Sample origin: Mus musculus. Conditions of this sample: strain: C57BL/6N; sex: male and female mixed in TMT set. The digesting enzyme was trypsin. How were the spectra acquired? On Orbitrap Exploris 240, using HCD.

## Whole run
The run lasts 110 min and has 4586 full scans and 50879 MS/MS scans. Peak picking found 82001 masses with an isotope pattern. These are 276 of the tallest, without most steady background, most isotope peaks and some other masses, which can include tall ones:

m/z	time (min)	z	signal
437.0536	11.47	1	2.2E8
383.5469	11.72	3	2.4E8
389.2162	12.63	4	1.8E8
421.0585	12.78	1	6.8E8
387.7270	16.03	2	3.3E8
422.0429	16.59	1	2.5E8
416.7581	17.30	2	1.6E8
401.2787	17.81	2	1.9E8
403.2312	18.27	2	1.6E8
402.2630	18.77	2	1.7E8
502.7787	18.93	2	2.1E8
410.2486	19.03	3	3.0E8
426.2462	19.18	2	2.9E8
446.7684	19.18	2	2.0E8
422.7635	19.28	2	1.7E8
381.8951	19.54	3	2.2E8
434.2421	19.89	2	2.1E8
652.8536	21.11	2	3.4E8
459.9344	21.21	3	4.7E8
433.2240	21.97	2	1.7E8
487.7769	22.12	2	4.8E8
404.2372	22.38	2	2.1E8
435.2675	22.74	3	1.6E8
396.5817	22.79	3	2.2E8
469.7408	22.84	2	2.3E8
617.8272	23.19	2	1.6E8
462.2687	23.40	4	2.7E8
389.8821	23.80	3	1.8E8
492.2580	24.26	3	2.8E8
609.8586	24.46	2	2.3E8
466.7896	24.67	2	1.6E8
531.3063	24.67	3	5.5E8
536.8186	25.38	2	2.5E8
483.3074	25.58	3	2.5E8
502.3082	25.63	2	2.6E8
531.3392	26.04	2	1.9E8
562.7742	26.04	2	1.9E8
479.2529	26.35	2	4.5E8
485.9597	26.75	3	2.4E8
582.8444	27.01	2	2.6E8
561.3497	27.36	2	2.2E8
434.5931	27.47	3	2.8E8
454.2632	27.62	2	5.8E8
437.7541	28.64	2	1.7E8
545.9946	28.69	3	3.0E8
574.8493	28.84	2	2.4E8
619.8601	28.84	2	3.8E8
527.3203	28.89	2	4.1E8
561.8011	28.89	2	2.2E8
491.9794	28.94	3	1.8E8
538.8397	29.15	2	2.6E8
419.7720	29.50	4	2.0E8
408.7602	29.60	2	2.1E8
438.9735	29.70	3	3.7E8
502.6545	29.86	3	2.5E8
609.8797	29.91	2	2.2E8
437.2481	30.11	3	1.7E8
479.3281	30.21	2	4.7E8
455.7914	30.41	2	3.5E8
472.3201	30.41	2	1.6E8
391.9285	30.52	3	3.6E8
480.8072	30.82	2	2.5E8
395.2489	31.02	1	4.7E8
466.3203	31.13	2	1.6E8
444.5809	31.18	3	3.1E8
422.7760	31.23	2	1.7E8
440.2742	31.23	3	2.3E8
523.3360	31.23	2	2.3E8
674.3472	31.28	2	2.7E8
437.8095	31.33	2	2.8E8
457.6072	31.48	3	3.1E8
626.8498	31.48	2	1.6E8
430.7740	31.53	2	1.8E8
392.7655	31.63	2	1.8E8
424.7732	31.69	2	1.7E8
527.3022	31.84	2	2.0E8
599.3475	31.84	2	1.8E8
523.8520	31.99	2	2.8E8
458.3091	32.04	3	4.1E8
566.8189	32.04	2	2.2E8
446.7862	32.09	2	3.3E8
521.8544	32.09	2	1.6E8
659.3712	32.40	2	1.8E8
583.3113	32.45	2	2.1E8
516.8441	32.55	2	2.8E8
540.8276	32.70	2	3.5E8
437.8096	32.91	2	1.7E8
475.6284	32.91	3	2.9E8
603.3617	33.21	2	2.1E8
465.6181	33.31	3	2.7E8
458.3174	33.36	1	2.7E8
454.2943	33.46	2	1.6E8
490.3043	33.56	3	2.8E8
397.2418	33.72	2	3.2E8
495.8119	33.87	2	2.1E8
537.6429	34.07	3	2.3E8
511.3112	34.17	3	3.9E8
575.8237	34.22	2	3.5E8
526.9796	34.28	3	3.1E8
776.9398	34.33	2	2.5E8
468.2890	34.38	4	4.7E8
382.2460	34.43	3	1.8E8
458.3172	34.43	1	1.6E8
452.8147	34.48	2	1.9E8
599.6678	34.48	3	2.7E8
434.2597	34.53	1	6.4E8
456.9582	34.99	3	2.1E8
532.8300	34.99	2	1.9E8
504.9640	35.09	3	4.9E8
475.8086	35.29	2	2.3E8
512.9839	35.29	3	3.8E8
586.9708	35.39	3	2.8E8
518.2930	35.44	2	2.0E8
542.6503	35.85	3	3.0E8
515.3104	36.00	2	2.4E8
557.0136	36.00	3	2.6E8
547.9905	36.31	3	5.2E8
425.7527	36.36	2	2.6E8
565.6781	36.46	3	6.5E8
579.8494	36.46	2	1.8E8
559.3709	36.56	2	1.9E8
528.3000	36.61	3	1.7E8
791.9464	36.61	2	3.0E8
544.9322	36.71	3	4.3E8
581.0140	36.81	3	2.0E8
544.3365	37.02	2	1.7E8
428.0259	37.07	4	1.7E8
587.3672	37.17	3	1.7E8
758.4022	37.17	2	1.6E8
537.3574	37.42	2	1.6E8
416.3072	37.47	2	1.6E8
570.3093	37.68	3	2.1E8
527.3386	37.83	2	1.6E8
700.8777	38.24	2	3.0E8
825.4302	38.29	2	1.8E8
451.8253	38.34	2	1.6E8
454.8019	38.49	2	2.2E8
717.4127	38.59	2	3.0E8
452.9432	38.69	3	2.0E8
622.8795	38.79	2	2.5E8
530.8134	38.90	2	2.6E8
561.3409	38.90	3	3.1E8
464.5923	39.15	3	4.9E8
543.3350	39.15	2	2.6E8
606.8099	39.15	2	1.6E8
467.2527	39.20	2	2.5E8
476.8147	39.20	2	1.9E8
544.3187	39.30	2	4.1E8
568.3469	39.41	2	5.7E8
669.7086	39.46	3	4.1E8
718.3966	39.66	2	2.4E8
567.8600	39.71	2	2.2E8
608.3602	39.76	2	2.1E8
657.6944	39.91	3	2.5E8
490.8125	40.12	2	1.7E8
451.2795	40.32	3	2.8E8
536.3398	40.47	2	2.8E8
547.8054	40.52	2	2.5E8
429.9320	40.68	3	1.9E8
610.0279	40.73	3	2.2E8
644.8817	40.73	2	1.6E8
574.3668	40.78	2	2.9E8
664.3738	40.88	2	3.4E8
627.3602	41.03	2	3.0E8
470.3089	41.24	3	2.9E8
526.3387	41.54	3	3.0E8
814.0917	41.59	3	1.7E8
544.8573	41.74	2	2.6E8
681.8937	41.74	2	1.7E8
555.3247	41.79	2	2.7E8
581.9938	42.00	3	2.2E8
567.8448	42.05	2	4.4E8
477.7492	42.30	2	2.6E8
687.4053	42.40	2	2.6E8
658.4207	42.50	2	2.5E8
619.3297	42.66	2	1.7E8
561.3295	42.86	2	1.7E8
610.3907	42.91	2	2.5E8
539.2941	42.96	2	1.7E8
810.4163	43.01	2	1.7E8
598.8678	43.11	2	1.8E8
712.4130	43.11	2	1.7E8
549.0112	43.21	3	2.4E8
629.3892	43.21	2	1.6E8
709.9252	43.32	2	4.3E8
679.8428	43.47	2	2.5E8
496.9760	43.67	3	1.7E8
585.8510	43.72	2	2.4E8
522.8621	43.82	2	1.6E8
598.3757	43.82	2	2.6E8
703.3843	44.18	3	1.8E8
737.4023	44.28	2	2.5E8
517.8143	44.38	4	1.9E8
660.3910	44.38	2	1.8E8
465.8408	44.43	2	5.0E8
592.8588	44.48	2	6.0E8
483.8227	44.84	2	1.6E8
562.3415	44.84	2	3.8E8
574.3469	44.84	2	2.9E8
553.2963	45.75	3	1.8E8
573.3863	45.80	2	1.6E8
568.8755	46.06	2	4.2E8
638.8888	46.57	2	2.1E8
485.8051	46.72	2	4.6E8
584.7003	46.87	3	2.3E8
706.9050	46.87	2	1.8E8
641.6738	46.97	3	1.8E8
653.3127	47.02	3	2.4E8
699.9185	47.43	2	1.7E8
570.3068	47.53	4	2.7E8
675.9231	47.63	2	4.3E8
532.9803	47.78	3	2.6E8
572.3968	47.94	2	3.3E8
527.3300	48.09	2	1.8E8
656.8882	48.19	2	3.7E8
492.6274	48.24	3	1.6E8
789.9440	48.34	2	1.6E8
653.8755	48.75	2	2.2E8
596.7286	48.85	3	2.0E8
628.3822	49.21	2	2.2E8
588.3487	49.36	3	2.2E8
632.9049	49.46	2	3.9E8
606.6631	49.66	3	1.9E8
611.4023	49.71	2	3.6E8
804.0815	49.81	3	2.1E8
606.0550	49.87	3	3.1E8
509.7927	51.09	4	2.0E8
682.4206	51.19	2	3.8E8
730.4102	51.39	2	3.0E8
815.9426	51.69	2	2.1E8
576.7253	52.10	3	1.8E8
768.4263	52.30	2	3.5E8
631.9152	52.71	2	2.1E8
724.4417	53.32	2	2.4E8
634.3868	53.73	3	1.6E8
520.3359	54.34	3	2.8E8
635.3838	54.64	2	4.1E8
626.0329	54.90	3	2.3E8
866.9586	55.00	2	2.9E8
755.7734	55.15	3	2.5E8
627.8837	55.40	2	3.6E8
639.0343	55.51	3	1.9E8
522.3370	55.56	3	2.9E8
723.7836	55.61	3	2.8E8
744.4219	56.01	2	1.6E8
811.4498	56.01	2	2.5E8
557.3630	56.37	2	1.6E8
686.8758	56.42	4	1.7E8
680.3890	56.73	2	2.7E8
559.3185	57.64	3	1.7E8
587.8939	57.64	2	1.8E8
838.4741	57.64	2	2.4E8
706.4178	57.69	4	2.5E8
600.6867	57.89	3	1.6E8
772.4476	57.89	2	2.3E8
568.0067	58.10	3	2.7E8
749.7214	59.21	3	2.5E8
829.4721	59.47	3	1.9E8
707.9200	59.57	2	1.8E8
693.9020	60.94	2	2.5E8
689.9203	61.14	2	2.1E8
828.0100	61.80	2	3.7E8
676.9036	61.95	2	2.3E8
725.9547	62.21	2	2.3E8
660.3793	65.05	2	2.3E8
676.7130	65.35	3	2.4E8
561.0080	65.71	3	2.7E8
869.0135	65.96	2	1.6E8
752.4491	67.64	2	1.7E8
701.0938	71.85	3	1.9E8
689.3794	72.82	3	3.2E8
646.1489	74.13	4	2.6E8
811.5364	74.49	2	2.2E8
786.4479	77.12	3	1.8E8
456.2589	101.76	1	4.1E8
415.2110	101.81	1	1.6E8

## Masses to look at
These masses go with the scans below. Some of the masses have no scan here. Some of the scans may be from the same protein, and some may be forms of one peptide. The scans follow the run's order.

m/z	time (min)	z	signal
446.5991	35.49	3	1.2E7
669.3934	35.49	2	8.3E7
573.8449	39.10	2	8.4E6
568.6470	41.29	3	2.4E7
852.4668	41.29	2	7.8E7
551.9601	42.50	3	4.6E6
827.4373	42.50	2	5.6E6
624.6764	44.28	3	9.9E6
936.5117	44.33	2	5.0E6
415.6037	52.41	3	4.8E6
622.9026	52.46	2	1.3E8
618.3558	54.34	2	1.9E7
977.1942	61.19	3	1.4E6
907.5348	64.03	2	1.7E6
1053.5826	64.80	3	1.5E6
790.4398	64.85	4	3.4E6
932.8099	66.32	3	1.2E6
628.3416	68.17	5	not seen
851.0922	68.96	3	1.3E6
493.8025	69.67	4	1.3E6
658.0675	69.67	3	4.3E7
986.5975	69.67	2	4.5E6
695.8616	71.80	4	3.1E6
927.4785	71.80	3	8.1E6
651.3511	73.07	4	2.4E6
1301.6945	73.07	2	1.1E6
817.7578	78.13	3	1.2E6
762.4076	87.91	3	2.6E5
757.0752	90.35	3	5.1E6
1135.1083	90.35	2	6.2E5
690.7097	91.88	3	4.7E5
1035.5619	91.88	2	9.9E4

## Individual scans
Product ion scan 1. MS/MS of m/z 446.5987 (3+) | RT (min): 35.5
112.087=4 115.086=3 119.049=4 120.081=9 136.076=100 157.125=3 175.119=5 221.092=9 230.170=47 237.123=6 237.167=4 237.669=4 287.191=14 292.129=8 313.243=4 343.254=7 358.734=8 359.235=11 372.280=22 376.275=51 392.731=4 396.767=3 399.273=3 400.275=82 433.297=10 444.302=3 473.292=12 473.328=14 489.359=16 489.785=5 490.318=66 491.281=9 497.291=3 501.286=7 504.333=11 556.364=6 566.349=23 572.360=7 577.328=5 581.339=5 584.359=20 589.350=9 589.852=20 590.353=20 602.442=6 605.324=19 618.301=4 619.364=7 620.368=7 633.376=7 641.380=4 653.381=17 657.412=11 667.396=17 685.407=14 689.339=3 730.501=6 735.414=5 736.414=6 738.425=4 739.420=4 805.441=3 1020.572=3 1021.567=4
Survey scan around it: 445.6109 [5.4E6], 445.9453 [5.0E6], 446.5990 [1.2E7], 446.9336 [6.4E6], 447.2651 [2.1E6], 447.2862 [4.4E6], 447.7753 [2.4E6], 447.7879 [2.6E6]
Peak labels: 136.076 is Imm-Y, 400.275 is b2+, 490.318 is y2+, 376.275 is y1+, 230.170 is whole tag, 566.349 is b4-H2O+, 372.280 is a2+, 584.359 is b4+, 653.381 is y3+, 667.396 is b5-H2O+, 685.407 is b5+, 287.191 is b1+, 473.292 is y2-NH3+, 657.412 is a5+, 736.414 is y4-H2O+, 556.364 is a4+
Candidates, best first:
  (tmt)-GLPSTYNK(tmt) (confidence 0.99)

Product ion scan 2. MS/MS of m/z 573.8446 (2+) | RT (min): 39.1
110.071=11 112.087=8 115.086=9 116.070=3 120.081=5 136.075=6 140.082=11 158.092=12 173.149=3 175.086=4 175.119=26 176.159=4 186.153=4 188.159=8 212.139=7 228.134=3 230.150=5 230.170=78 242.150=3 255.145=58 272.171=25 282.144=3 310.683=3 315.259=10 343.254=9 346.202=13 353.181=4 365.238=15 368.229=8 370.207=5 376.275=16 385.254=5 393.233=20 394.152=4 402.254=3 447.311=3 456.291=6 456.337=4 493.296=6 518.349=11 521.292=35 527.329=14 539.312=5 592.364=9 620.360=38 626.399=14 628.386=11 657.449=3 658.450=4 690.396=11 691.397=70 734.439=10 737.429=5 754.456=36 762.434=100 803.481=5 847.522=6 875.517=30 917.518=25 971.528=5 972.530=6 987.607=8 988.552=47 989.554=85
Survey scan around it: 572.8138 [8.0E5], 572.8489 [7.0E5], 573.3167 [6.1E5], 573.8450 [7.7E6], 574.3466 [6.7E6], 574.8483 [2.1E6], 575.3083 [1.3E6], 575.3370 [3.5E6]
Peak labels: 762.434 is b5+, 230.170 is whole tag, 691.397 is b4+, 255.145 is y2-NH3+, 620.360 is b3+, 754.456 is y7+, 521.292 is b2+, 875.517 is b6+, 175.119 is y1+, 272.171 is y2+, 393.233 is b1+, 365.238 is a1+, 527.329 is y5+, 626.399 is y6+, 158.092 is y1-NH3+, 734.439 is a5+, 592.364 is a3+, 112.087 is Imm-R-NH3, 368.229 is y3-NH3+, 493.296 is a2+, 456.291 is y4+, 136.075 is Imm-Y, 847.522 is a6+, 385.254 is y3+, 370.207 is int QVAA, 737.429 is y7-NH3+, 242.150 is int VAA, 228.134 is int QV
Candidates, best first:
  (tmt)-YQVAALPR (confidence 0.99)

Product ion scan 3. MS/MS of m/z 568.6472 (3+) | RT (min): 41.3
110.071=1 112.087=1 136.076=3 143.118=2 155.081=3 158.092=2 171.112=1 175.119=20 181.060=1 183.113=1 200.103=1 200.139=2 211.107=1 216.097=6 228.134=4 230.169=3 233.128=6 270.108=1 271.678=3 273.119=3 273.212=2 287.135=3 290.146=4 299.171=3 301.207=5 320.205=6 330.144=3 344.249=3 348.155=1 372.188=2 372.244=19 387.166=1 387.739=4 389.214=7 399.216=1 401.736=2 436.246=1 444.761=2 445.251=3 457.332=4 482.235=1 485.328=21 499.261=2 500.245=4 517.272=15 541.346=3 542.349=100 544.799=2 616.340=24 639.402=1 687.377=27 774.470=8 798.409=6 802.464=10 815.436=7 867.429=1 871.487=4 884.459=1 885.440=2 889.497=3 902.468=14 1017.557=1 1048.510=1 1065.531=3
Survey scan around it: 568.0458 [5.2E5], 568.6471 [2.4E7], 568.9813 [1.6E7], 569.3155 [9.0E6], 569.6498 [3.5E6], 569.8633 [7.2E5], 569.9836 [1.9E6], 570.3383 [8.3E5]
Peak labels: 542.349 is b4+, 687.377 is y6+, 616.340 is y5+, 485.328 is b3+, 175.119 is y1+, 372.244 is b2+, 517.272 is y4+, 902.468 is y8+, 802.464 is b6+, 774.470 is a6+, 815.436 is y7+, 389.214 is y3+, 798.409 is y7-NH3+, 216.097 is int SQ, 301.207 is b1+, 457.332 is a3+, 500.245 is y4-NH3+, 290.146 is y2+, 228.134 is int VQ, 871.487 is b7-H2O+, 1065.531 is y9+, 273.119 is y2-NH3+, 344.249 is a2+, 155.081 is int GP, 230.169 is whole tag, 299.171 is int QAV, 889.497 is b7+, 330.144 is int PYS-H2O, 136.076 is Imm-Y, 287.135 is int SQA, 372.188 is y3-NH3+, 885.440 is y8-NH3+, 158.092 is y1-NH3+, 143.118 is int IG-CO, 499.261 is y4-H2O+, 273.212 is a1+, 200.139 is int VQ-CO, 171.112 is int IG, 200.103 is int QA, 112.087 is Imm-R-NH3, 639.402 is b5+, 399.216 is y7-H2O++, 1017.557 is b8+, 348.155 is int PYS, 1048.510 is y9-NH3+, 884.459 is y8-H2O+
Candidates, best first:
  (tmt)-AAIGPYSQAVQVDR (confidence 0.99)

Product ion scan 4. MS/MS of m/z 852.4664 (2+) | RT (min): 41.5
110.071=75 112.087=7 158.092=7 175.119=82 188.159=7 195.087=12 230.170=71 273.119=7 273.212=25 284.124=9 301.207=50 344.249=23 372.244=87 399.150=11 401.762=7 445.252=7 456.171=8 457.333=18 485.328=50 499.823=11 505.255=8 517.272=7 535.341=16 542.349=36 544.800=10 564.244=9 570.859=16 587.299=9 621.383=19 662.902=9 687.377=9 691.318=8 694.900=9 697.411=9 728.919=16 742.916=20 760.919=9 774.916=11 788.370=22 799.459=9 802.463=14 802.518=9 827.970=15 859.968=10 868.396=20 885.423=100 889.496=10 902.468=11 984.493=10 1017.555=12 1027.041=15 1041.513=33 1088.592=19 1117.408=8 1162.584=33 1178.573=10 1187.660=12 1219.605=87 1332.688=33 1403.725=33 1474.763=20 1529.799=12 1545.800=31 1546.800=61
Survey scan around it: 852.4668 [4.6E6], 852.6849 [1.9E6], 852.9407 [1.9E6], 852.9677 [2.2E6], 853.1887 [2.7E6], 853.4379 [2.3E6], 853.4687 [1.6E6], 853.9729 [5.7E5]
The same neutral mass as scan 3, at another charge and at about the same time. Shared peaks include that scan's b4+, b6+, b7+, b8+, y1+, y4+, y6+ and y8+.
Peak labels: 1219.605 is y11+, 372.244 is b2+, 175.119 is y1+, 230.170 is whole tag, 301.207 is b1+, 485.328 is b3+, 542.349 is b4+, 1332.688 is y12+, 1403.725 is y13+, 1162.584 is y10+, 273.212 is a1+, 344.249 is a2+, 1088.592 is b9+, 457.333 is a3+, 802.463 is b6+, 1187.660 is b10+, 1017.555 is b8+, 902.468 is y8+, 889.496 is b7+, 687.377 is y6+, 112.087 is Imm-R-NH3, 273.119 is y2-NH3+, 158.092 is y1-NH3+, 517.272 is y4+
Candidates, best first:
  (tmt)-AAIGPYSQAVQVDR (confidence 0.99)

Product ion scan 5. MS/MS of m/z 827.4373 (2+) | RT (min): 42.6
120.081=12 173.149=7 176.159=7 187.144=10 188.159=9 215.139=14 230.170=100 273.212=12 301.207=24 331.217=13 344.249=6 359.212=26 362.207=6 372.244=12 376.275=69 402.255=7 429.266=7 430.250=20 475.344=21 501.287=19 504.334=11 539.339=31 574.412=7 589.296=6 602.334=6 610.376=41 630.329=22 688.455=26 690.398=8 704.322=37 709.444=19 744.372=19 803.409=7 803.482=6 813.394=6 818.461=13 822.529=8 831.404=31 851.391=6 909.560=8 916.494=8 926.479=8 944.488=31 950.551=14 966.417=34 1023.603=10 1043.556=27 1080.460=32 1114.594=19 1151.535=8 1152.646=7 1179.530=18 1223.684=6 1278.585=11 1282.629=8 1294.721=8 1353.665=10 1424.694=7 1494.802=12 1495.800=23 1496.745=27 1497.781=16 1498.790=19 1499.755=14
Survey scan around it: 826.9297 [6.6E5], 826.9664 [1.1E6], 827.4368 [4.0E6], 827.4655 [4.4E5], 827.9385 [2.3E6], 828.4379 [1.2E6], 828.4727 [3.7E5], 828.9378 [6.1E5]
Peak labels: 230.170 is whole tag, 376.275 is y1+, 704.322 is b5+, 966.417 is b7+, 1080.460 is b8+, 688.455 is y4+, 301.207 is b1+, 475.344 is y2+, 1179.530 is b9+, 950.551 is y6+, 120.081 is Imm-F, 372.244 is b2+, 273.212 is a1+, 1353.665 is y10+, 1151.535 is a9+, 1282.629 is y9+, 574.412 is y3+, 429.266 is b3+, 803.482 is y5+, 589.296 is b4+, 851.391 is b6+, 344.249 is a2+
Candidates, best first:
  (tmt)-AAGC(cam)DFN(deam)NVVK(tmt) (confidence 0.99)

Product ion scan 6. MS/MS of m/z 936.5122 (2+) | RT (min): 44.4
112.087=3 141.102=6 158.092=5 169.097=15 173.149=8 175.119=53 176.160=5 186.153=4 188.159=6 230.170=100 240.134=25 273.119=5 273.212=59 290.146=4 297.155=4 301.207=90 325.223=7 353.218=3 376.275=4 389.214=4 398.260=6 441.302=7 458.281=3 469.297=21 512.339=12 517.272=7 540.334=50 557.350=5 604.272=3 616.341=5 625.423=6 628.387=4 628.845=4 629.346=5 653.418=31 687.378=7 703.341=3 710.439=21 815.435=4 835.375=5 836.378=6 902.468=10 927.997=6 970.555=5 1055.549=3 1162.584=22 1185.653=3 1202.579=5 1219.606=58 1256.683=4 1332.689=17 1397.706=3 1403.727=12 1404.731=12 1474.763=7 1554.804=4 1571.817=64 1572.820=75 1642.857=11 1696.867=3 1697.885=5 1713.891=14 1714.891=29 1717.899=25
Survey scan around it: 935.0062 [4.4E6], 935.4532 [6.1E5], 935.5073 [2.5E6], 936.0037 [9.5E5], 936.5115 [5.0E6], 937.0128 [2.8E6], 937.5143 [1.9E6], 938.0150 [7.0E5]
Against scan 3, this peptide measures about 168.09 Da heavier. Recurring here: that scan's y1+, y2+, y3+, y4+, y5+, y6+, y7+ and y8+. Shifted by that mass: that scan's b2+ to 540.334 (b4+ here), b3+ to 653.418 (b5+ here), b4+ to 710.439 (b6+ here), b6+ to 970.555 (b8+ here), b8+ to 1185.653 (b10+ here).
Peak labels: 230.170 is whole tag, 301.207 is b1+, 1572.820 is y15+ M+1, 1571.817 is y15+, 273.212 is a1+, 1219.606 is y11+, 175.119 is y1+, 540.334 is b4+, 653.418 is b5+, 240.134 is int PAA, 1162.584 is y10+, 469.297 is b3+, 710.439 is b6+, 1332.689 is y12+, 169.097 is int PA, 512.339 is a4+, 1404.731 is y13+ M+1, 1403.727 is y13+, 902.468 is y8+, 1474.763 is y14+, 687.378 is y6+, 441.302 is a3+, 517.272 is y4+, 625.423 is a5+, 141.102 is int PA-CO, 927.997 is prec-NH3++, 398.260 is b2+, 1202.579 is y11-NH3+, 970.555 is b8+, 158.092 is y1-NH3+, 616.341 is y5+, 273.119 is y2-NH3+, 290.146 is y2+, 1256.683 is b11+, 389.214 is y3+, 815.435 is y7+, 353.218 is int PAAI, 112.087 is Imm-R-NH3, 1185.653 is b10+
Candidates, best first:
  (tmt)-APAAIGPYSQAVQVDR (confidence 0.99)

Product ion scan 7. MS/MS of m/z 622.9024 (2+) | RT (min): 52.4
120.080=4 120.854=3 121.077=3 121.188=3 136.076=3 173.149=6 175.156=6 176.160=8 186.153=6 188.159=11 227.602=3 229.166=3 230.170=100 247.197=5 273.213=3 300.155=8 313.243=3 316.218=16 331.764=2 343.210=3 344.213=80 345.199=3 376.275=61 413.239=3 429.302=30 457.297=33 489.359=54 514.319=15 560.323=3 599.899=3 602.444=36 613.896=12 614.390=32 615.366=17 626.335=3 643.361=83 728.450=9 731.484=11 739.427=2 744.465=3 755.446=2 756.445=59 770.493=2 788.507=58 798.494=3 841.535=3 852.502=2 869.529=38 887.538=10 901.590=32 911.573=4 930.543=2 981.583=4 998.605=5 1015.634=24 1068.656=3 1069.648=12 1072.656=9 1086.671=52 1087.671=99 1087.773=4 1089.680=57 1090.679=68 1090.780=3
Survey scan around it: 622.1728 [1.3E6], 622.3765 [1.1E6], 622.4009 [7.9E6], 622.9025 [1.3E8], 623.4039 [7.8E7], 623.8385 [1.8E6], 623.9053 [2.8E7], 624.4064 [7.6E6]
Peak labels: 230.170 is whole tag, 643.361 is b4+, 344.213 is b1+, 376.275 is y1+, 756.445 is b5+, 788.507 is y5+, 489.359 is y2+, 869.529 is b6+, 602.444 is y3+, 457.297 is b2+, 901.590 is y6+, 614.390 is prec-NH3++, 429.302 is a2+, 615.366 is a4+, 316.218 is a1+, 514.319 is b3+, 613.896 is prec-H2O++, 731.484 is y4+, 728.450 is a5+, 300.155 is int LGE, 841.535 is a6+, 413.239 is int LGEI, 626.335 is b4-NH3+, 852.502 is b6-NH3+, 770.493 is y5-H2O+
Candidates, best first:
  (tmt)-NLGEILK(tmt) (confidence 0.99)

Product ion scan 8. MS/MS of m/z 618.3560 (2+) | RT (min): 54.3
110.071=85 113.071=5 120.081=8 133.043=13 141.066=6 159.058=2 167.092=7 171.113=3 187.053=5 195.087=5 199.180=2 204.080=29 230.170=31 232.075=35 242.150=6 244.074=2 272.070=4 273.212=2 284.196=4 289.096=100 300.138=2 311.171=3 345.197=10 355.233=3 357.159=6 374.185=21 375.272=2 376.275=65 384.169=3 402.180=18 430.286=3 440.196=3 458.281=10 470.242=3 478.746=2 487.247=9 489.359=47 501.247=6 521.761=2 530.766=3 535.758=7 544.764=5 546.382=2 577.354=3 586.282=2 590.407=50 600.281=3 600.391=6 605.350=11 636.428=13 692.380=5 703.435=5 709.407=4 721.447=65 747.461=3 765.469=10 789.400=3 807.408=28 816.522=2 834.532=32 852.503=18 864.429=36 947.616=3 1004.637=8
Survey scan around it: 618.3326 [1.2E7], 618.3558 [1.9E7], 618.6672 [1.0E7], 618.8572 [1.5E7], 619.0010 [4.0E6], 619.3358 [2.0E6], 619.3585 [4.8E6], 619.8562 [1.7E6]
Peak labels: 289.096 is b3+, 376.275 is y1+, 721.447 is y4+, 590.407 is y3+, 489.359 is y2+, 232.075 is b2+, 834.532 is y5+, 230.170 is whole tag, 204.080 is a2+, 374.185 is a4+, 402.180 is b4+, 133.043 is a1+, 1004.637 is y7+, 242.150 is int AGL, 703.435 is y4-H2O+, 284.196 is int GLL, 947.616 is y6+, 355.233 is int AGLL, 171.113 is int GL, 384.169 is b4-H2O+, 816.522 is y5-H2O+
Candidates, best first:
  C(cam)AGLLMTLK(tmt) (confidence 0.99)

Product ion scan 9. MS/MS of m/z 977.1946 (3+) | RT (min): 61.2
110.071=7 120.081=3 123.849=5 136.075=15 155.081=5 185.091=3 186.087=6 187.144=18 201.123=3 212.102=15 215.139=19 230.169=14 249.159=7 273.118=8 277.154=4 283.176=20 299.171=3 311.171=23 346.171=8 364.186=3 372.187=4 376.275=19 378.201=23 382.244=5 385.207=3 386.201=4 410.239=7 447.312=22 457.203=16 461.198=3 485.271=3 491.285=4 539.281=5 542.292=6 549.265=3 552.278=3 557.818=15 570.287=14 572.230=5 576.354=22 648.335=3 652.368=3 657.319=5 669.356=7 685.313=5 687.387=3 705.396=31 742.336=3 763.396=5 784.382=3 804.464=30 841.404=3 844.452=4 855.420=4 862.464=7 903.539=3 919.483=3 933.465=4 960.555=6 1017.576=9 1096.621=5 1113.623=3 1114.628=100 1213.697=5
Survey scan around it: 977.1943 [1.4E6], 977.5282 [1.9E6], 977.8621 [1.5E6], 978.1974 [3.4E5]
Peak labels: 1114.628 is y9+, 705.396 is y4+, 804.464 is y5+, 311.171 is int VPGG, 378.201 is b3+, 576.354 is y3+, 447.312 is y2+, 215.139 is b2+, 376.275 is y1+, 187.144 is a2+, 457.203 is int PSSGQ, 212.102 is int PGG, 557.818 is y9++, 136.075 is Imm-Y, 570.287 is int PSSGQL, 230.169 is whole tag, 1017.576 is y8+, 273.118 is int SGQ, 862.464 is b8+, 410.239 is int PGGVV, 249.159 is int IY-CO, 960.555 is y7+, 186.087 is int GQ, 1213.697 is y10+, 1096.621 is y9-H2O+, 763.396 is b7+, 155.081 is int PG, 539.281 is int PGGVVE, 386.201 is int ISGQ, 491.285 is b4+, 277.154 is int IY, 372.187 is int SGQV, 844.452 is b8-H2O+, 364.186 is int YIS, 903.539 is y6+, 687.387 is y4-H2O+, 185.091 is int PS, 385.207 is int VGLD, 919.483 is b9+, 299.171 is int GQL, 201.123 is int IS
Candidates, best first:
  TIYISGQVGLDPSSGQLVPGGVVEEAK(tmt) (confidence 0.99)

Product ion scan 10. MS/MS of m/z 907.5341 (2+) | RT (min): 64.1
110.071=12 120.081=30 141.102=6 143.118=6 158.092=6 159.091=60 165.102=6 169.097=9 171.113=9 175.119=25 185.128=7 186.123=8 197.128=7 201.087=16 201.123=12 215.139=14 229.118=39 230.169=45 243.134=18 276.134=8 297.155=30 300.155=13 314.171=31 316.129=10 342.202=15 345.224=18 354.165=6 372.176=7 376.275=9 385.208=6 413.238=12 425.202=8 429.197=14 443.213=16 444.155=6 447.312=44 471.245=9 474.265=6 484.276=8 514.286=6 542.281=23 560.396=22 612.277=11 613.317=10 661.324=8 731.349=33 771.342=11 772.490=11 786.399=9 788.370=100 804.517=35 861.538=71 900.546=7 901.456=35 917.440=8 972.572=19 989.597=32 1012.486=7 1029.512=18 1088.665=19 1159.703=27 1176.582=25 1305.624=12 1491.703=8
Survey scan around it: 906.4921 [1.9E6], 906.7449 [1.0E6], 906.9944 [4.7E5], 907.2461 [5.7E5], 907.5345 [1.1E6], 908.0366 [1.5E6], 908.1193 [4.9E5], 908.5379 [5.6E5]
Peak labels: 861.538 is y6+, 230.169 is whole tag, 447.312 is y2+, 229.118 is b2+, 804.517 is y5+, 989.597 is y7+, 314.171 is int IEA, 120.081 is Imm-F, 1159.703 is y9+, 542.281 is b5+, 560.396 is y3+, 1088.665 is y8+, 972.572 is y7-NH3+, 443.213 is int EIEA, 342.202 is b3+, 201.123 is a2+, 471.245 is b4+, 372.176 is int EIE, 354.165 is int EIE-H2O, 514.286 is a5+, 385.208 is int EAIA
Candidates, best first:
  VEIEAIAVQGPFIK(tmt)A (confidence 0.99)

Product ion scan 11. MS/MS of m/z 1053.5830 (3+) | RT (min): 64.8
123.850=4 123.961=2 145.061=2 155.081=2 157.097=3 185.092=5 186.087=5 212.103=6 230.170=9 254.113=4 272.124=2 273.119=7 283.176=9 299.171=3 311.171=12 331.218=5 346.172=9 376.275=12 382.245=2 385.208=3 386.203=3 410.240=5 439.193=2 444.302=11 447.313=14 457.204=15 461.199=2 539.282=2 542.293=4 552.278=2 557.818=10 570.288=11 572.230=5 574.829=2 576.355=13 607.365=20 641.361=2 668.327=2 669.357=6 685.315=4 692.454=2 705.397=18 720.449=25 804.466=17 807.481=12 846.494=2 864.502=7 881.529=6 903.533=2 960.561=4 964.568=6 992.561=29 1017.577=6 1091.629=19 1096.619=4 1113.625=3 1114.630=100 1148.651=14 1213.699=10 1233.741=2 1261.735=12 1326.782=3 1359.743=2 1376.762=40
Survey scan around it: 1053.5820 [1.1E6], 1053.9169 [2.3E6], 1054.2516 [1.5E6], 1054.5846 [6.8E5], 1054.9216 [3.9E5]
Against scan 9, the neutral mass is about 229.17 Da heavier. The peaks in common include that scan's y4+, y5+, y6+, y7+, y8+, y9+, y9++ and y10+. Moved by the same mass: scan 9's b2+ to 444.302, b3+ to 607.365, b4+ to 720.449, b7+ to 992.561, b8+ to 1091.629.
Peak labels: 1114.630 is y9+, 1376.762 is b11+, 992.561 is b7+, 720.449 is b4+, 607.365 is b3+, 1091.629 is b8+, 705.397 is y4+, 804.466 is y5+, 457.204 is int PSSGQ, 1148.651 is b9+, 447.313 is y2+, 576.355 is y3+, 807.481 is b5+, 311.171 is int VPGG, 1261.735 is b10+, 376.275 is y1+, 570.288 is int PSSGQL, 444.302 is b2+, 1213.699 is y10+, 557.818 is y9++, 230.170 is whole tag, 273.119 is int SGQ, 864.502 is b6+, 1017.577 is y8+, 212.103 is int PGG, 964.568 is a7+, 185.092 is int PS, 186.087 is int GQ, 331.218 is b1+, 410.240 is int PGGVV, 960.561 is y7+, 254.113 is int PSS-H2O, 1096.619 is y9-H2O+, 385.208 is int VGLD, 157.097 is int VG, 299.171 is int GQL, 1326.782 is y11+, 386.203 is int ISGQ, 903.533 is y6+, 1359.743 is b11-NH3+, 1233.741 is a10+, 272.124 is int PSS, 539.282 is int PGGVVE, 145.061 is int SG, 692.454 is a4+, 846.494 is b6-H2O+, 155.081 is int PG
Candidates, best first:
  (tmt)-TIYISGQVGLDPSSGQLVPGGVVEEAK(tmt) (confidence 0.99)

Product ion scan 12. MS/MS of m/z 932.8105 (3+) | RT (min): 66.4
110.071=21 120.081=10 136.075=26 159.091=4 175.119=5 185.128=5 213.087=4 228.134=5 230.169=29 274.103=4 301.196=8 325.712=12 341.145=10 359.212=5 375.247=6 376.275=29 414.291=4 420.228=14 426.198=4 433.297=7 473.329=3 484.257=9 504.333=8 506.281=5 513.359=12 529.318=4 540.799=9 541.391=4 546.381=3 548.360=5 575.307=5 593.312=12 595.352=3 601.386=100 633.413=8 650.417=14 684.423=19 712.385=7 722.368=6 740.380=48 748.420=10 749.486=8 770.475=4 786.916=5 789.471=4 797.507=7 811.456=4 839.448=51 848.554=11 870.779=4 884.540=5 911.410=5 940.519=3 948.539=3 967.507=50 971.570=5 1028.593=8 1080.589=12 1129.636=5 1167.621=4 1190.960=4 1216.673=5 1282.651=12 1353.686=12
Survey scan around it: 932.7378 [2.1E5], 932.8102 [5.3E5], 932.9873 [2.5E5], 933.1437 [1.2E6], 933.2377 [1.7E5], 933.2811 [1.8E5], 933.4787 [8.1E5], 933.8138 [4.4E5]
Peak labels: 601.386 is y3+, 839.448 is b5+, 967.507 is b6+, 740.380 is b4+, 230.169 is whole tag, 376.275 is y1+, 136.075 is Imm-Y, 684.423 is y4-CH4SO+, 1080.589 is b7+, 1282.651 is b9+, 1353.686 is b10+, 593.312 is b3+, 120.081 is Imm-F, 748.420 is y4+, 504.333 is y2+, 1028.593 is y8-CH4SO+, 301.196 is y3++, 797.507 is y5-CH4SO+, 712.385 is a4+, 722.368 is y11++, 1216.673 is y10-CH4SO+, 228.134 is int VQ, 359.212 is b1+, 884.540 is y6-CH4SO+, 1129.636 is y9-CH4SO+, 575.307 is b3-H2O+, 506.281 is b2+, 971.570 is y7-CH4SO+, 1167.621 is b8+, 274.103 is int SDA, 811.456 is a5+, 948.539 is y6+
Candidates, best first:
  (tmt)-EFSFVQLSDAYSTGSSLM(ox)PQK(tmt) (confidence 0.99)

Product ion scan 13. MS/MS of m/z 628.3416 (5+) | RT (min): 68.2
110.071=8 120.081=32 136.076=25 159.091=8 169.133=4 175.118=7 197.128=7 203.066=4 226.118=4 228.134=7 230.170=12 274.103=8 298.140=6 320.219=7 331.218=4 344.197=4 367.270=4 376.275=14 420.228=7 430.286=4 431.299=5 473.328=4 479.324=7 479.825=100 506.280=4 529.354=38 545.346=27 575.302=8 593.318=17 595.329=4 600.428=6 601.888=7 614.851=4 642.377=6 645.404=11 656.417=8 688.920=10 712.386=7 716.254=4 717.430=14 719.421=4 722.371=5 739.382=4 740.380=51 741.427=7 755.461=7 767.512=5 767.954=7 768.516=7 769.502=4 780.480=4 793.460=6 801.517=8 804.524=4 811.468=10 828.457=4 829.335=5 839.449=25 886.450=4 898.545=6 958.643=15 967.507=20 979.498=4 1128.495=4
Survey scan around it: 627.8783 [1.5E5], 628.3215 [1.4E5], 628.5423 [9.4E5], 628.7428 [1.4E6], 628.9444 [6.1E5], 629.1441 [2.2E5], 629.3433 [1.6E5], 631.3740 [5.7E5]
Relative to scan 12, this peptide measures about 341.26 Da heavier. The peaks in common include scan 12's b2+, b3+, b4+, b5+, b6+ and y1+.
Peak labels: 479.825 is y4++, 740.380 is b4+, 120.081 is Imm-F, 545.346 is y5++, 839.449 is b5+, 136.076 is Imm-Y, 967.507 is b6+, 593.318 is b3+, 958.643 is y4+, 717.430 is y9++, 376.275 is y1+, 230.170 is whole tag, 645.404 is y7++, 811.468 is y11++, 688.920 is y8++, 575.302 is b3-H2O+, 274.103 is int SDA, 320.219 is y4+++, 712.386 is a4+, 601.888 is y6++, 767.954 is y10++, 228.134 is int VQ, 431.299 is y3++, 722.371 is b4-H2O+, 367.270 is y2++, 203.066 is int SD, 226.118 is int PQ, 331.218 is a1+, 506.280 is b2+
Candidates, best first:
  (tmt)-EFSFVQLSDAYSTGSSLMPQK(tmt)K(tmt) (confidence 0.99)

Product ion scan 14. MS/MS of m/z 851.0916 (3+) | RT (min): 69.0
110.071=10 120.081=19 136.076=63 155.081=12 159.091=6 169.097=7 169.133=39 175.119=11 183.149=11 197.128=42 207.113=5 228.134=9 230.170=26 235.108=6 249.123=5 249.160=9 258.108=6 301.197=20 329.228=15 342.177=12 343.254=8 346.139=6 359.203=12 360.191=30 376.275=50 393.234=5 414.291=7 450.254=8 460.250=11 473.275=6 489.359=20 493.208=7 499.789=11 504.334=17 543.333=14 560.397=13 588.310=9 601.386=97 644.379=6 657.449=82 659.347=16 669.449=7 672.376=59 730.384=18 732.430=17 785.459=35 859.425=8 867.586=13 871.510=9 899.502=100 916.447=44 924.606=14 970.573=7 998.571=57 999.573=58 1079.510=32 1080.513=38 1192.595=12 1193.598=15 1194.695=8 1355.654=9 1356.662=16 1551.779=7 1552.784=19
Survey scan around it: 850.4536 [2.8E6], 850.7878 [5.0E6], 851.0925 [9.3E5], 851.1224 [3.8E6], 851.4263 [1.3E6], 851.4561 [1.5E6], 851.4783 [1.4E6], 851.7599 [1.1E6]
Relative to scan 12, the neutral mass is about 245.16 Da lighter. Recurring here: scan 12's y1+, y2+, y3+ and y3++.
Peak labels: 601.386 is y3+, 136.076 is Imm-Y, 376.275 is y1+, 230.170 is whole tag, 301.197 is y3++, 120.081 is Imm-F, 732.430 is y4+, 504.334 is y2+, 493.208 is b4-H2O+, 346.139 is b3-H2O+, 249.123 is a2+
Candidates, best first:
  EFSFVQLSDAYSTGSSLMPQK(tmt) (confidence 0.60)

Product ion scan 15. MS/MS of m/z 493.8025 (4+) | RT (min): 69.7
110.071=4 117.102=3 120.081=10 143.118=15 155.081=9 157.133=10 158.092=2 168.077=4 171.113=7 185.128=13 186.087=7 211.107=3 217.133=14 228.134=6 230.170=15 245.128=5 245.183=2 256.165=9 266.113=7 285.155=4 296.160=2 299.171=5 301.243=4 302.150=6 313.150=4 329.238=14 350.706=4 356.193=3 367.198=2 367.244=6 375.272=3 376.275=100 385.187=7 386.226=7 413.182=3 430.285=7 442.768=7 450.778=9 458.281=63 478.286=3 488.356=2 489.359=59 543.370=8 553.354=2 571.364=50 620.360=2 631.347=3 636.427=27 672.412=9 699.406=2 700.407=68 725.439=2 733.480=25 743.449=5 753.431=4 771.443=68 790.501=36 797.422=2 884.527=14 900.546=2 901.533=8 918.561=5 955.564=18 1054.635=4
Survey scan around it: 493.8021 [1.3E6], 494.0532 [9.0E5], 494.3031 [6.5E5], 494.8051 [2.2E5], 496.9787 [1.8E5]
Peak labels: 376.275 is y1+, 771.443 is b5+, 700.407 is b4+, 458.281 is b2+, 489.359 is y2+, 571.364 is b3+, 790.501 is y5+, 636.427 is y3+, 733.480 is y4+, 955.564 is b7+, 230.170 is whole tag, 143.118 is int AV-CO, 884.527 is b6+, 329.238 is b1+, 217.133 is int PF-CO, 185.128 is int AI, 120.081 is Imm-F, 157.133 is int AI-CO, 155.081 is int GP, 256.165 is int AIA, 672.412 is a4+, 543.370 is a3+, 901.533 is y6-NH3+, 186.087 is int QG, 171.113 is int AV, 430.285 is a2+, 228.134 is int VQ, 367.244 is y4++, 302.150 is int GPF, 918.561 is y6+, 743.449 is a5+, 245.128 is int PF, 299.171 is int AVQ, 285.155 is int VQG, 301.243 is a1+, 753.431 is b5-H2O+, 1054.635 is b8+, 356.193 is int AVQG, 245.183 is y2++, 158.092 is int QG-CO, 553.354 is b3-H2O+
Candidates, best first:
  (tmt)-VEIEAIAVQGPFIK(tmt) (confidence 0.99)

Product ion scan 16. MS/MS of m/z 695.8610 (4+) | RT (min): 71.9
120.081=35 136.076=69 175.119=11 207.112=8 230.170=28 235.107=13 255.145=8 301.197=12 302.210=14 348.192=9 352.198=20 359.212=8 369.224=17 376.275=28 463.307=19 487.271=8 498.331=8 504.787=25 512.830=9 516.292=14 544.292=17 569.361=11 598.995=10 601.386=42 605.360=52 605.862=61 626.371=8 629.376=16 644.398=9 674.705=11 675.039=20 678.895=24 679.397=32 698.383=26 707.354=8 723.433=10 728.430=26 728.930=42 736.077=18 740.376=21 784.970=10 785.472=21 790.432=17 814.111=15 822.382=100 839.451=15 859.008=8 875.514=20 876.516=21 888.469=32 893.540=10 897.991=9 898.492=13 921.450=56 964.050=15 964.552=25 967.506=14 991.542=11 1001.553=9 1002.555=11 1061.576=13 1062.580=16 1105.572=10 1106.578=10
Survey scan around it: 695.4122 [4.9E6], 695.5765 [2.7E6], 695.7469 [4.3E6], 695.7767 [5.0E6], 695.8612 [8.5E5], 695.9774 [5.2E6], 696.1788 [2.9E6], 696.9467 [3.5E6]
Relative to scan 12, the neutral mass is about 15.99 Da lighter. Shared peaks include that scan's b1+, b4+, b5+, b6+, y1+, y3+ and y3++.
Peak labels: 136.076 is Imm-Y, 601.386 is y3+, 120.081 is Imm-F, 230.170 is whole tag, 376.275 is y1+, 740.376 is b4+, 1062.580 is b7-H2O+, 839.451 is b5+, 967.506 is b6+, 301.197 is y3++, 1002.555 is y7-NH3+, 359.212 is b1+
Candidates, best first:
  (tmt)-EFSFVQLSDAYSTGSSLMPQK(tmt) (confidence 0.90)
Probable co-eluting peptide: (tmt)-SLRPGVAIADFVIFPPR, charge 3, m/z 695.41; its peaks: 175.119 is y1+, 369.224 is y3+, 516.292 is y4+, 629.376 is y5+, 875.514 is y7+, 1061.576 is y9+

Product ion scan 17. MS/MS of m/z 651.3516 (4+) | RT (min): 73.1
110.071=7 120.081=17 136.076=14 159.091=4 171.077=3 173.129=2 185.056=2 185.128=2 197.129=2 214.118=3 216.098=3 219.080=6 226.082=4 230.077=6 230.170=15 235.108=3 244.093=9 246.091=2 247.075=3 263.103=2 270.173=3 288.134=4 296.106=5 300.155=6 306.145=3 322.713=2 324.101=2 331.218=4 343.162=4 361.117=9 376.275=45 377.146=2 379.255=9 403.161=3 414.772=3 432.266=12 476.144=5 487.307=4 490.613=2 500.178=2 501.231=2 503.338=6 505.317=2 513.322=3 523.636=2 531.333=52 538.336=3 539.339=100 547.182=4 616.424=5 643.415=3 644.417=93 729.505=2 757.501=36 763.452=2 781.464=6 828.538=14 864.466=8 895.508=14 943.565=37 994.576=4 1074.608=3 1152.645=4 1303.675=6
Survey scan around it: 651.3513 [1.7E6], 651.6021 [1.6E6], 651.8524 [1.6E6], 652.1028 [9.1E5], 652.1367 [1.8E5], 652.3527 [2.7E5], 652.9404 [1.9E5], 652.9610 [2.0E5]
Peak labels: 539.339 is y2+, 644.417 is b4+, 531.333 is b3+, 376.275 is y1+, 943.565 is b7+, 757.501 is b5+, 120.081 is Imm-F, 230.170 is whole tag, 828.538 is b6+, 136.076 is Imm-Y, 895.508 is y5+, 432.266 is b2+, 244.093 is int NE, 361.117 is int DMN, 781.464 is y4+, 503.338 is a3+, 230.077 is int ND, 1303.675 is b10+, 219.080 is int DM-CO, 300.155 is int LAD, 476.144 is int DMND, 616.424 is a4+, 288.134 is int FGT-H2O, 226.082 is int NE-H2O, 994.576 is y6+, 1152.645 is y8+, 331.218 is b1+, 343.162 is int VNE, 216.098 is int NE-CO, 513.322 is b3-H2O+, 235.108 is int DF-CO, 214.118 is int VN, 1074.608 is b8+, 270.173 is y2++, 306.145 is int FGT, 247.075 is int DM, 185.128 is int LA, 246.091 is int MN, 263.103 is int DF, 729.505 is a5+, 763.452 is y4-H2O+, 377.146 is int NDF
Candidates, best first:
  (tmt)-TTVLLADMNDFGTVNEIYK(tmt) (confidence 0.99)

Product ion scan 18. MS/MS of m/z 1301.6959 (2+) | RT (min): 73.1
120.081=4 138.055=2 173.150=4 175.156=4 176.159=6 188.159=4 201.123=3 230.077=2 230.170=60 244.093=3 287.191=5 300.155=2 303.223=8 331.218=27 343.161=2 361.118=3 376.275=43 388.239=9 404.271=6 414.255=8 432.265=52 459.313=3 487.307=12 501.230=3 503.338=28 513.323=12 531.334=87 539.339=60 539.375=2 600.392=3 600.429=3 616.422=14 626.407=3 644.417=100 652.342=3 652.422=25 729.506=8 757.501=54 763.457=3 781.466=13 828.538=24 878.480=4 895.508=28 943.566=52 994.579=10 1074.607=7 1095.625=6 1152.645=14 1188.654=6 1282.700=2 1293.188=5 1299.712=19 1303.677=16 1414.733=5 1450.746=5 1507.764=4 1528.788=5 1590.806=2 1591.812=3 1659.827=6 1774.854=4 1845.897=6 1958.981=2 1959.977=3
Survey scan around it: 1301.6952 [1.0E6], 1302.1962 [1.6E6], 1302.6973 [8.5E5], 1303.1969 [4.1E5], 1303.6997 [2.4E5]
The same neutral mass as scan 17, at another charge and at about the same time. Shared peaks include that scan's b8+, b10+, y1+, y2+, y4+, y5+, y6+ and y8+.
Peak labels: 644.417 is b4+, 531.334 is b3+, 230.170 is whole tag, 539.339 is y2+, 757.501 is b5+, 943.566 is b7+, 432.265 is b2+, 376.275 is y1+, 503.338 is a3+, 895.508 is y5+, 331.218 is b1+, 652.422 is y3+, 828.538 is b6+, 1299.712 is y9+, 1303.677 is b10+, 616.422 is a4+, 1152.645 is y8+, 781.466 is y4+, 513.323 is b3-H2O+, 994.579 is y6+, 414.255 is b2-H2O+, 303.223 is a1+, 729.506 is a5+, 1074.607 is b8+, 1095.625 is y7+, 1188.654 is b9+, 1845.897 is y14+, 404.271 is a2+, 1659.827 is y12+, 1414.733 is y10+, 1293.188 is prec-NH3++, 1450.746 is b11+, 1528.788 is y11+, 1507.764 is b12+, 878.480 is y5-NH3+, 1774.854 is y13+, 120.081 is Imm-F, 244.093 is int NE, 361.118 is int DMN, 763.457 is y4-H2O+, 1959.977 is y15+ M+1, 626.407 is b4-H2O+, 1591.812 is b13-H2O+ M+1, 201.123 is int TV, 343.161 is int VNE, 1590.806 is b13-H2O+, 1958.981 is y15+, 300.155 is int LAD, 230.077 is int ND
Candidates, best first:
  (tmt)-TTVLLADMNDFGTVNEIYK(tmt) (confidence 0.99)

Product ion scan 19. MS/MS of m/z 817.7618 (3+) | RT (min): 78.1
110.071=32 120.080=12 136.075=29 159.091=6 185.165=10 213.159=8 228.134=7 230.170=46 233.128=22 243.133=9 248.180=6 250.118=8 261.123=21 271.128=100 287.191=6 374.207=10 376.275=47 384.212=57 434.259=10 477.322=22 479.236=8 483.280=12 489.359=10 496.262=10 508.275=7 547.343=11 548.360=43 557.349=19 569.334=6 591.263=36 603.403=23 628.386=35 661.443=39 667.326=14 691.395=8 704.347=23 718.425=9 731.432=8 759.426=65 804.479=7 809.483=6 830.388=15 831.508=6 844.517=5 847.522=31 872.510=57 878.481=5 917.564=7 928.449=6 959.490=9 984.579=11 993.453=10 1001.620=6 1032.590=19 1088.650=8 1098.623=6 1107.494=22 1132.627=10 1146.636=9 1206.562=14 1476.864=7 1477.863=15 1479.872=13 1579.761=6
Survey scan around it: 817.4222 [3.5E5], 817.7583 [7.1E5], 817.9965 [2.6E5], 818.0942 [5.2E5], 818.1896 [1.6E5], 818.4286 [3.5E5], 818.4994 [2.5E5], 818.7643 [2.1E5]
Peak labels: 759.426 is b5+, 872.510 is b6+, 230.170 is whole tag, 628.386 is b4+, 110.071 is Imm-H, 136.075 is Imm-Y, 1107.494 is y9+, 557.349 is b3+, 830.388 is y7+, 667.326 is y6+, 1206.562 is y10+, 496.262 is y4+, 1132.627 is b8+, 374.207 is int LPY, 993.453 is y8+, 479.236 is y4-NH3+, 731.432 is a5+, 1579.761 is y13+, 844.517 is a6+
Candidates, best first:
  (tmt)-VLDAMLPYLVNYYGNPHSR (confidence 0.99)

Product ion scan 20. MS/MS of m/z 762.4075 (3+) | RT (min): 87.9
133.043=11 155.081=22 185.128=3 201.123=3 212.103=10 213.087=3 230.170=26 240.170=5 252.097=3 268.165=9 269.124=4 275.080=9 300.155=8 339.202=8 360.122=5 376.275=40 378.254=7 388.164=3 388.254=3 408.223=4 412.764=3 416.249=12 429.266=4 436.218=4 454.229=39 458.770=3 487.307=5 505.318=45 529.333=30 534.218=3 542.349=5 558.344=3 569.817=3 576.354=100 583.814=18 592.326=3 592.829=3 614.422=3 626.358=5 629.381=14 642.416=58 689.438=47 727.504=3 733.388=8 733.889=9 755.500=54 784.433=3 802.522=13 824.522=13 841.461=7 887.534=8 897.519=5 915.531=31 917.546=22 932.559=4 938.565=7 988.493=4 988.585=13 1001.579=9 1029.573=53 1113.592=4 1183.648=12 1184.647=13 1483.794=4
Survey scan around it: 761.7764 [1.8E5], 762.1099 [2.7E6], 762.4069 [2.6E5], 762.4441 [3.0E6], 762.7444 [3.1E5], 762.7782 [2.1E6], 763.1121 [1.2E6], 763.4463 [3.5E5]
Peak labels: 230.170 is whole tag, 583.814 is y10-H2O++, 629.381 is b4+, 841.461 is b6+, 542.349 is b3+, 897.519 is y7+, 1113.592 is y9+, 429.266 is b2+, 988.493 is b7+, 784.433 is y6+
Candidates, best first:
  (tmt)-QALSPDM(ox)LATDLAYYLVR (confidence 0.90)
Probable co-eluting peptide: (tmt)-WLLLC(cam)NPGLADLIAEK(tmt), charge 3, m/z 762.11; its peaks: 376.275 is y1+, 505.318 is y2+, 529.333 is b2+, 576.354 is y3+, 642.416 is b3+, 689.438 is y4+, 755.500 is b4+, 802.522 is y5+, 915.531 is b5+, 917.546 is y6+, 988.585 is y7+, 1029.573 is b6+, 1183.648 is b8+

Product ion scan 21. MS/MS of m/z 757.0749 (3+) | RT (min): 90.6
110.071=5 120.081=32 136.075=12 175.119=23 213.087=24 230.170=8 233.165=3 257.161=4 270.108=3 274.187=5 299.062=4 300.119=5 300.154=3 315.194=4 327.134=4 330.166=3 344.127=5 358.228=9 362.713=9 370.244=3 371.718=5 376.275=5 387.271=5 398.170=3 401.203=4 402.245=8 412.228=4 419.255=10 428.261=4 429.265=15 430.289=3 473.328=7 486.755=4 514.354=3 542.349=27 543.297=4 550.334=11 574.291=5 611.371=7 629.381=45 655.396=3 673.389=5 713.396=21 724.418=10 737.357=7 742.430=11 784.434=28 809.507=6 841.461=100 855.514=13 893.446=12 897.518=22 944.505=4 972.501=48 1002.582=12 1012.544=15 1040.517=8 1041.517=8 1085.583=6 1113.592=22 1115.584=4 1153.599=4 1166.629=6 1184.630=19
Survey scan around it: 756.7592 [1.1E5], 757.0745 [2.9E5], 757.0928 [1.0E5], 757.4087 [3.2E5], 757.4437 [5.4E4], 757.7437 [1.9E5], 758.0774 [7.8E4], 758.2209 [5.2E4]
Relative to scan 20, the neutral mass is about 16.00 Da lighter. Recurring here: that scan's b2+, b3+, b4+, b6+, y6+, y7+ and y9+. Shifted by that mass: scan 20's b7+ to 972.501.
Peak labels: 841.461 is b6+, 972.501 is b7+, 629.381 is b4+, 784.434 is y6+, 542.349 is b3+, 213.087 is int PD, 175.119 is y1+, 897.518 is y7+, 1113.592 is y9+, 713.396 is y5+, 1184.630 is y10+, 429.265 is b2+, 1012.544 is y8+, 136.075 is Imm-Y, 550.334 is y4+, 358.228 is b1+, 230.170 is whole tag, 611.371 is b4-H2O+, 1085.583 is b8+, 1166.629 is y10-H2O+, 274.187 is y2+, 387.271 is y3+, 300.119 is int SPD, 344.127 is int PDM, 401.203 is int LATD, 327.134 is int YY, 944.505 is a7+, 257.161 is y2-NH3+, 398.170 is int AYY, 370.244 is y3-NH3+, 514.354 is a3+, 300.154 is int DLA, 330.166 is int TDL
Candidates, best first:
  (tmt)-QALSPDMLATDLAYYLVR (confidence 0.99)
Probable co-eluting peptide: (tmt)-VTPQSLFILFGVYGDVQR, charge 3, m/z 756.76; its peaks: 402.245 is y3+, 574.291 is y5+, 655.396 is b4+, 737.357 is y6+, 742.430 is b5+, 855.514 is b6+, 893.446 is y8+, 1002.582 is b7+, 1040.517 is y9+, 1153.599 is y10+

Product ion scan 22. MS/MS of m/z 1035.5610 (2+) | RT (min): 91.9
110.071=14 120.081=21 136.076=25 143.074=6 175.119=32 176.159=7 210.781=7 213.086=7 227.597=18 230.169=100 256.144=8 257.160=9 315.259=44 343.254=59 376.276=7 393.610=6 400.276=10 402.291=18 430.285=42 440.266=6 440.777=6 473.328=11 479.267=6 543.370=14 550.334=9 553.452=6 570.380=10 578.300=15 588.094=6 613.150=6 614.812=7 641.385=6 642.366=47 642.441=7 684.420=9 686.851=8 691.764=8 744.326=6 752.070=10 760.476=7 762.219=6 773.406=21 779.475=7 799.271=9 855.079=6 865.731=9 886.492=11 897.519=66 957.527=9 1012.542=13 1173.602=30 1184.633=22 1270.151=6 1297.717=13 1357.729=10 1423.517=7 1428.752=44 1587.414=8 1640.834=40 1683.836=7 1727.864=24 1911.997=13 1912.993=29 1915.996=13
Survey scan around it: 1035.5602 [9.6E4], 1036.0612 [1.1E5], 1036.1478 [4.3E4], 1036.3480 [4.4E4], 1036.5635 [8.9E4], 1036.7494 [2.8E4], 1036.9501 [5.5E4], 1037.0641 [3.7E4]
Relative to scan 21, the neutral mass is about 199.10 Da lighter. The peaks in common include that scan's y1+, y4+, y7+, y8+ and y10+. Shifted by that mass: scan 21's b3+ to 343.254 (b1+ here), b4+ to 430.285 (b2+ here), b6+ to 642.366 (b4+ here), b7+ to 773.406 (b5+ here), b8+ to 886.492 (b6+ here).
Peak labels: 230.169 is whole tag, 897.519 is y7+, 343.254 is b1+, 642.366 is b4+, 315.259 is a1+, 1428.752 is y12+, 430.285 is b2+, 1640.834 is y14+, 175.119 is y1+, 1173.602 is b9+, 136.076 is Imm-Y, 1727.864 is y15+, 1184.633 is y10+, 773.406 is b5+, 402.291 is a2+, 1297.717 is y11+, 1012.542 is y8+, 886.492 is b6+, 1357.729 is b11+, 550.334 is y4+, 257.160 is y2-NH3+, 957.527 is b7+, 213.086 is int PD, 1683.836 is b13+
Candidates, best first:
  (tmt)-LSPDMLATDLAYYLVR (confidence 0.99)

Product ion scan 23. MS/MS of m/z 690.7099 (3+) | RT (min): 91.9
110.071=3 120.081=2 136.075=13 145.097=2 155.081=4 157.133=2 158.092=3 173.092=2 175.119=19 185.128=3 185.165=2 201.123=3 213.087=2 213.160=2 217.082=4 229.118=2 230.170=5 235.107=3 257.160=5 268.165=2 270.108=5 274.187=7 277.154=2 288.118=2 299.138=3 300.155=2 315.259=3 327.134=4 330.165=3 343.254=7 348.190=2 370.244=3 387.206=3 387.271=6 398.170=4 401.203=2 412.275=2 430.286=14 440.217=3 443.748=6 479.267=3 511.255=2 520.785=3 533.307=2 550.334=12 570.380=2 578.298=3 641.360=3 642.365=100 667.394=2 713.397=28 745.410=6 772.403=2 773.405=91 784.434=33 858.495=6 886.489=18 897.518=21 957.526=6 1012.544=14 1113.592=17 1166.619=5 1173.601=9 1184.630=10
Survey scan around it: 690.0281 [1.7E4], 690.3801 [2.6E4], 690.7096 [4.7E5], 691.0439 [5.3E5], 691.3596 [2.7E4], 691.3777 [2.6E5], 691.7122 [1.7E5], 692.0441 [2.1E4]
The same neutral mass as scan 22, in a different charge state and at about the same time. Recurring here: that scan's b6+, b7+, b9+, y1+, y4+, y7+, y8+ and y10+.
Peak labels: 642.365 is b4+, 773.405 is b5+, 784.434 is y6+, 713.397 is y5+, 897.518 is y7+, 175.119 is y1+, 886.489 is b6+, 1113.592 is y9+, 430.286 is b2+, 1012.544 is y8+, 136.075 is Imm-Y, 550.334 is y4+, 1184.630 is y10+, 1173.601 is b9+, 343.254 is b1+, 274.187 is y2+, 387.271 is y3+, 957.526 is b7+, 858.495 is a6+, 745.410 is a5+, 257.160 is y2-NH3+, 230.170 is whole tag, 270.108 is int ATD-H2O, 1166.619 is y10-H2O+, 398.170 is int AYY, 217.082 is int TD, 155.081 is int AT-H2O, 327.134 is int YY, 185.128 is int LA, 315.259 is a1+, 299.138 is int YY-CO, 440.217 is int YYL, 370.244 is y3-NH3+, 330.165 is int TDL, 201.123 is int DL-CO, 158.092 is y1-NH3+, 235.107 is int AY, 277.154 is int YL, 401.203 is int LATD, 300.155 is int DLA, 288.118 is int ATD, 511.255 is int LAYY, 185.165 is int LV-CO, 348.190 is int LAY, 533.307 is y4-NH3+, 173.092 is int AT, 213.087 is int PD, 229.118 is int DL, 145.097 is int AT-CO, 157.133 is int LA-CO, 213.160 is int LV, 412.275 is b2-H2O+
Candidates, best first:
  (tmt)-LSPDMLATDLAYYLVR (confidence 0.99)

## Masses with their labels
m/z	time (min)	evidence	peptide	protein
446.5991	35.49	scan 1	(tmt)-GLPSTYNK(tmt)	Asl
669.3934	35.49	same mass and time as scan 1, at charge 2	(tmt)-GLPSTYNK(tmt)	Asl
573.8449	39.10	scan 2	(tmt)-YQVAALPR	Rida
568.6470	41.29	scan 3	(tmt)-AAIGPYSQAVQVDR	Rida
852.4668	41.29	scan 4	(tmt)-AAIGPYSQAVQVDR	Rida
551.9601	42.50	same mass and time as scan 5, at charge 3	(tmt)-AAGC(cam)DFN(deam)NVVK(tmt)	Rida
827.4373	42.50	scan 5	(tmt)-AAGC(cam)DFN(deam)NVVK(tmt)	Rida
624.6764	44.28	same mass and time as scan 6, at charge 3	(tmt)-APAAIGPYSQAVQVDR	Rida
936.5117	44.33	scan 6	(tmt)-APAAIGPYSQAVQVDR	Rida
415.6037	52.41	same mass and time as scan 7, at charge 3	(tmt)-NLGEILK(tmt)	Rida (or a close relative)
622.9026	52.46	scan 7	(tmt)-NLGEILK(tmt)	Rida (or a close relative)
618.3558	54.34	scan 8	C(cam)AGLLMTLK(tmt)	Asl
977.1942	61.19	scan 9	TIYISGQVGLDPSSGQLVPGGVVEEAK(tmt)	Rida
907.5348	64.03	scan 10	VEIEAIAVQGPFIK(tmt)A	Rida
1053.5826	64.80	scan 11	(tmt)-TIYISGQVGLDPSSGQLVPGGVVEEAK(tmt)	Rida
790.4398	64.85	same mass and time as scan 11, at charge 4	(tmt)-TIYISGQVGLDPSSGQLVPGGVVEEAK(tmt)	Rida
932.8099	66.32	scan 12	(tmt)-EFSFVQLSDAYSTGSSLM(ox)PQK(tmt)	Asl
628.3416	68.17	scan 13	(tmt)-EFSFVQLSDAYSTGSSLMPQK(tmt)K(tmt)	Asl
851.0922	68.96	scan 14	EFSFVQLSDAYSTGSSLMPQK(tmt) (uncertain)	Asl, if the peptide is right
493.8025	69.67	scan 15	(tmt)-VEIEAIAVQGPFIK(tmt)	Rida
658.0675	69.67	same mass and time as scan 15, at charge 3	(tmt)-VEIEAIAVQGPFIK(tmt)	Rida
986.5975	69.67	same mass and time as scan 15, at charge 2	(tmt)-VEIEAIAVQGPFIK(tmt)	Rida
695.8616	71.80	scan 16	(tmt)-EFSFVQLSDAYSTGSSLMPQK(tmt)	Asl
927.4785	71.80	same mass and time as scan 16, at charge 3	(tmt)-EFSFVQLSDAYSTGSSLMPQK(tmt)	Asl
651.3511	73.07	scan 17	(tmt)-TTVLLADMNDFGTVNEIYK(tmt)	Rida
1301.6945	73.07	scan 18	(tmt)-TTVLLADMNDFGTVNEIYK(tmt)	Rida
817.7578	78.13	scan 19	(tmt)-VLDAMLPYLVNYYGNPHSR	Nfs1
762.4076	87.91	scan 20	(tmt)-QALSPDM(ox)LATDLAYYLVR	Asl
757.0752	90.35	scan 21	(tmt)-QALSPDMLATDLAYYLVR	Asl
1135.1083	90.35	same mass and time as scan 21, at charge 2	(tmt)-QALSPDMLATDLAYYLVR	Asl
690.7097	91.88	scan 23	(tmt)-LSPDMLATDLAYYLVR	Asl
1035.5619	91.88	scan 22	(tmt)-LSPDMLATDLAYYLVR	Asl

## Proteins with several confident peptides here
- Scans 1, 8, 12, 13, 16, 20, 21, 22 and 23: 6 peptides of Argininosuccinate lyase (Asl, Q91YI0). These scans cover residues 267-288, 307-323 and 362-379 of its 464 residues. Scan 14 may belong here too.
- Scans 2, 3, 4, 5, 6, 7, 9, 10, 11, 15, 17 and 18: 9 peptides of 2-iminobutanoate/2-iminopropanoate deaminase (Rida, P52760). These scans cover residues 14-56, 61-97, 110-117 and 121-135 of its 135 residues. 1 of the peptides could also come from a close relative.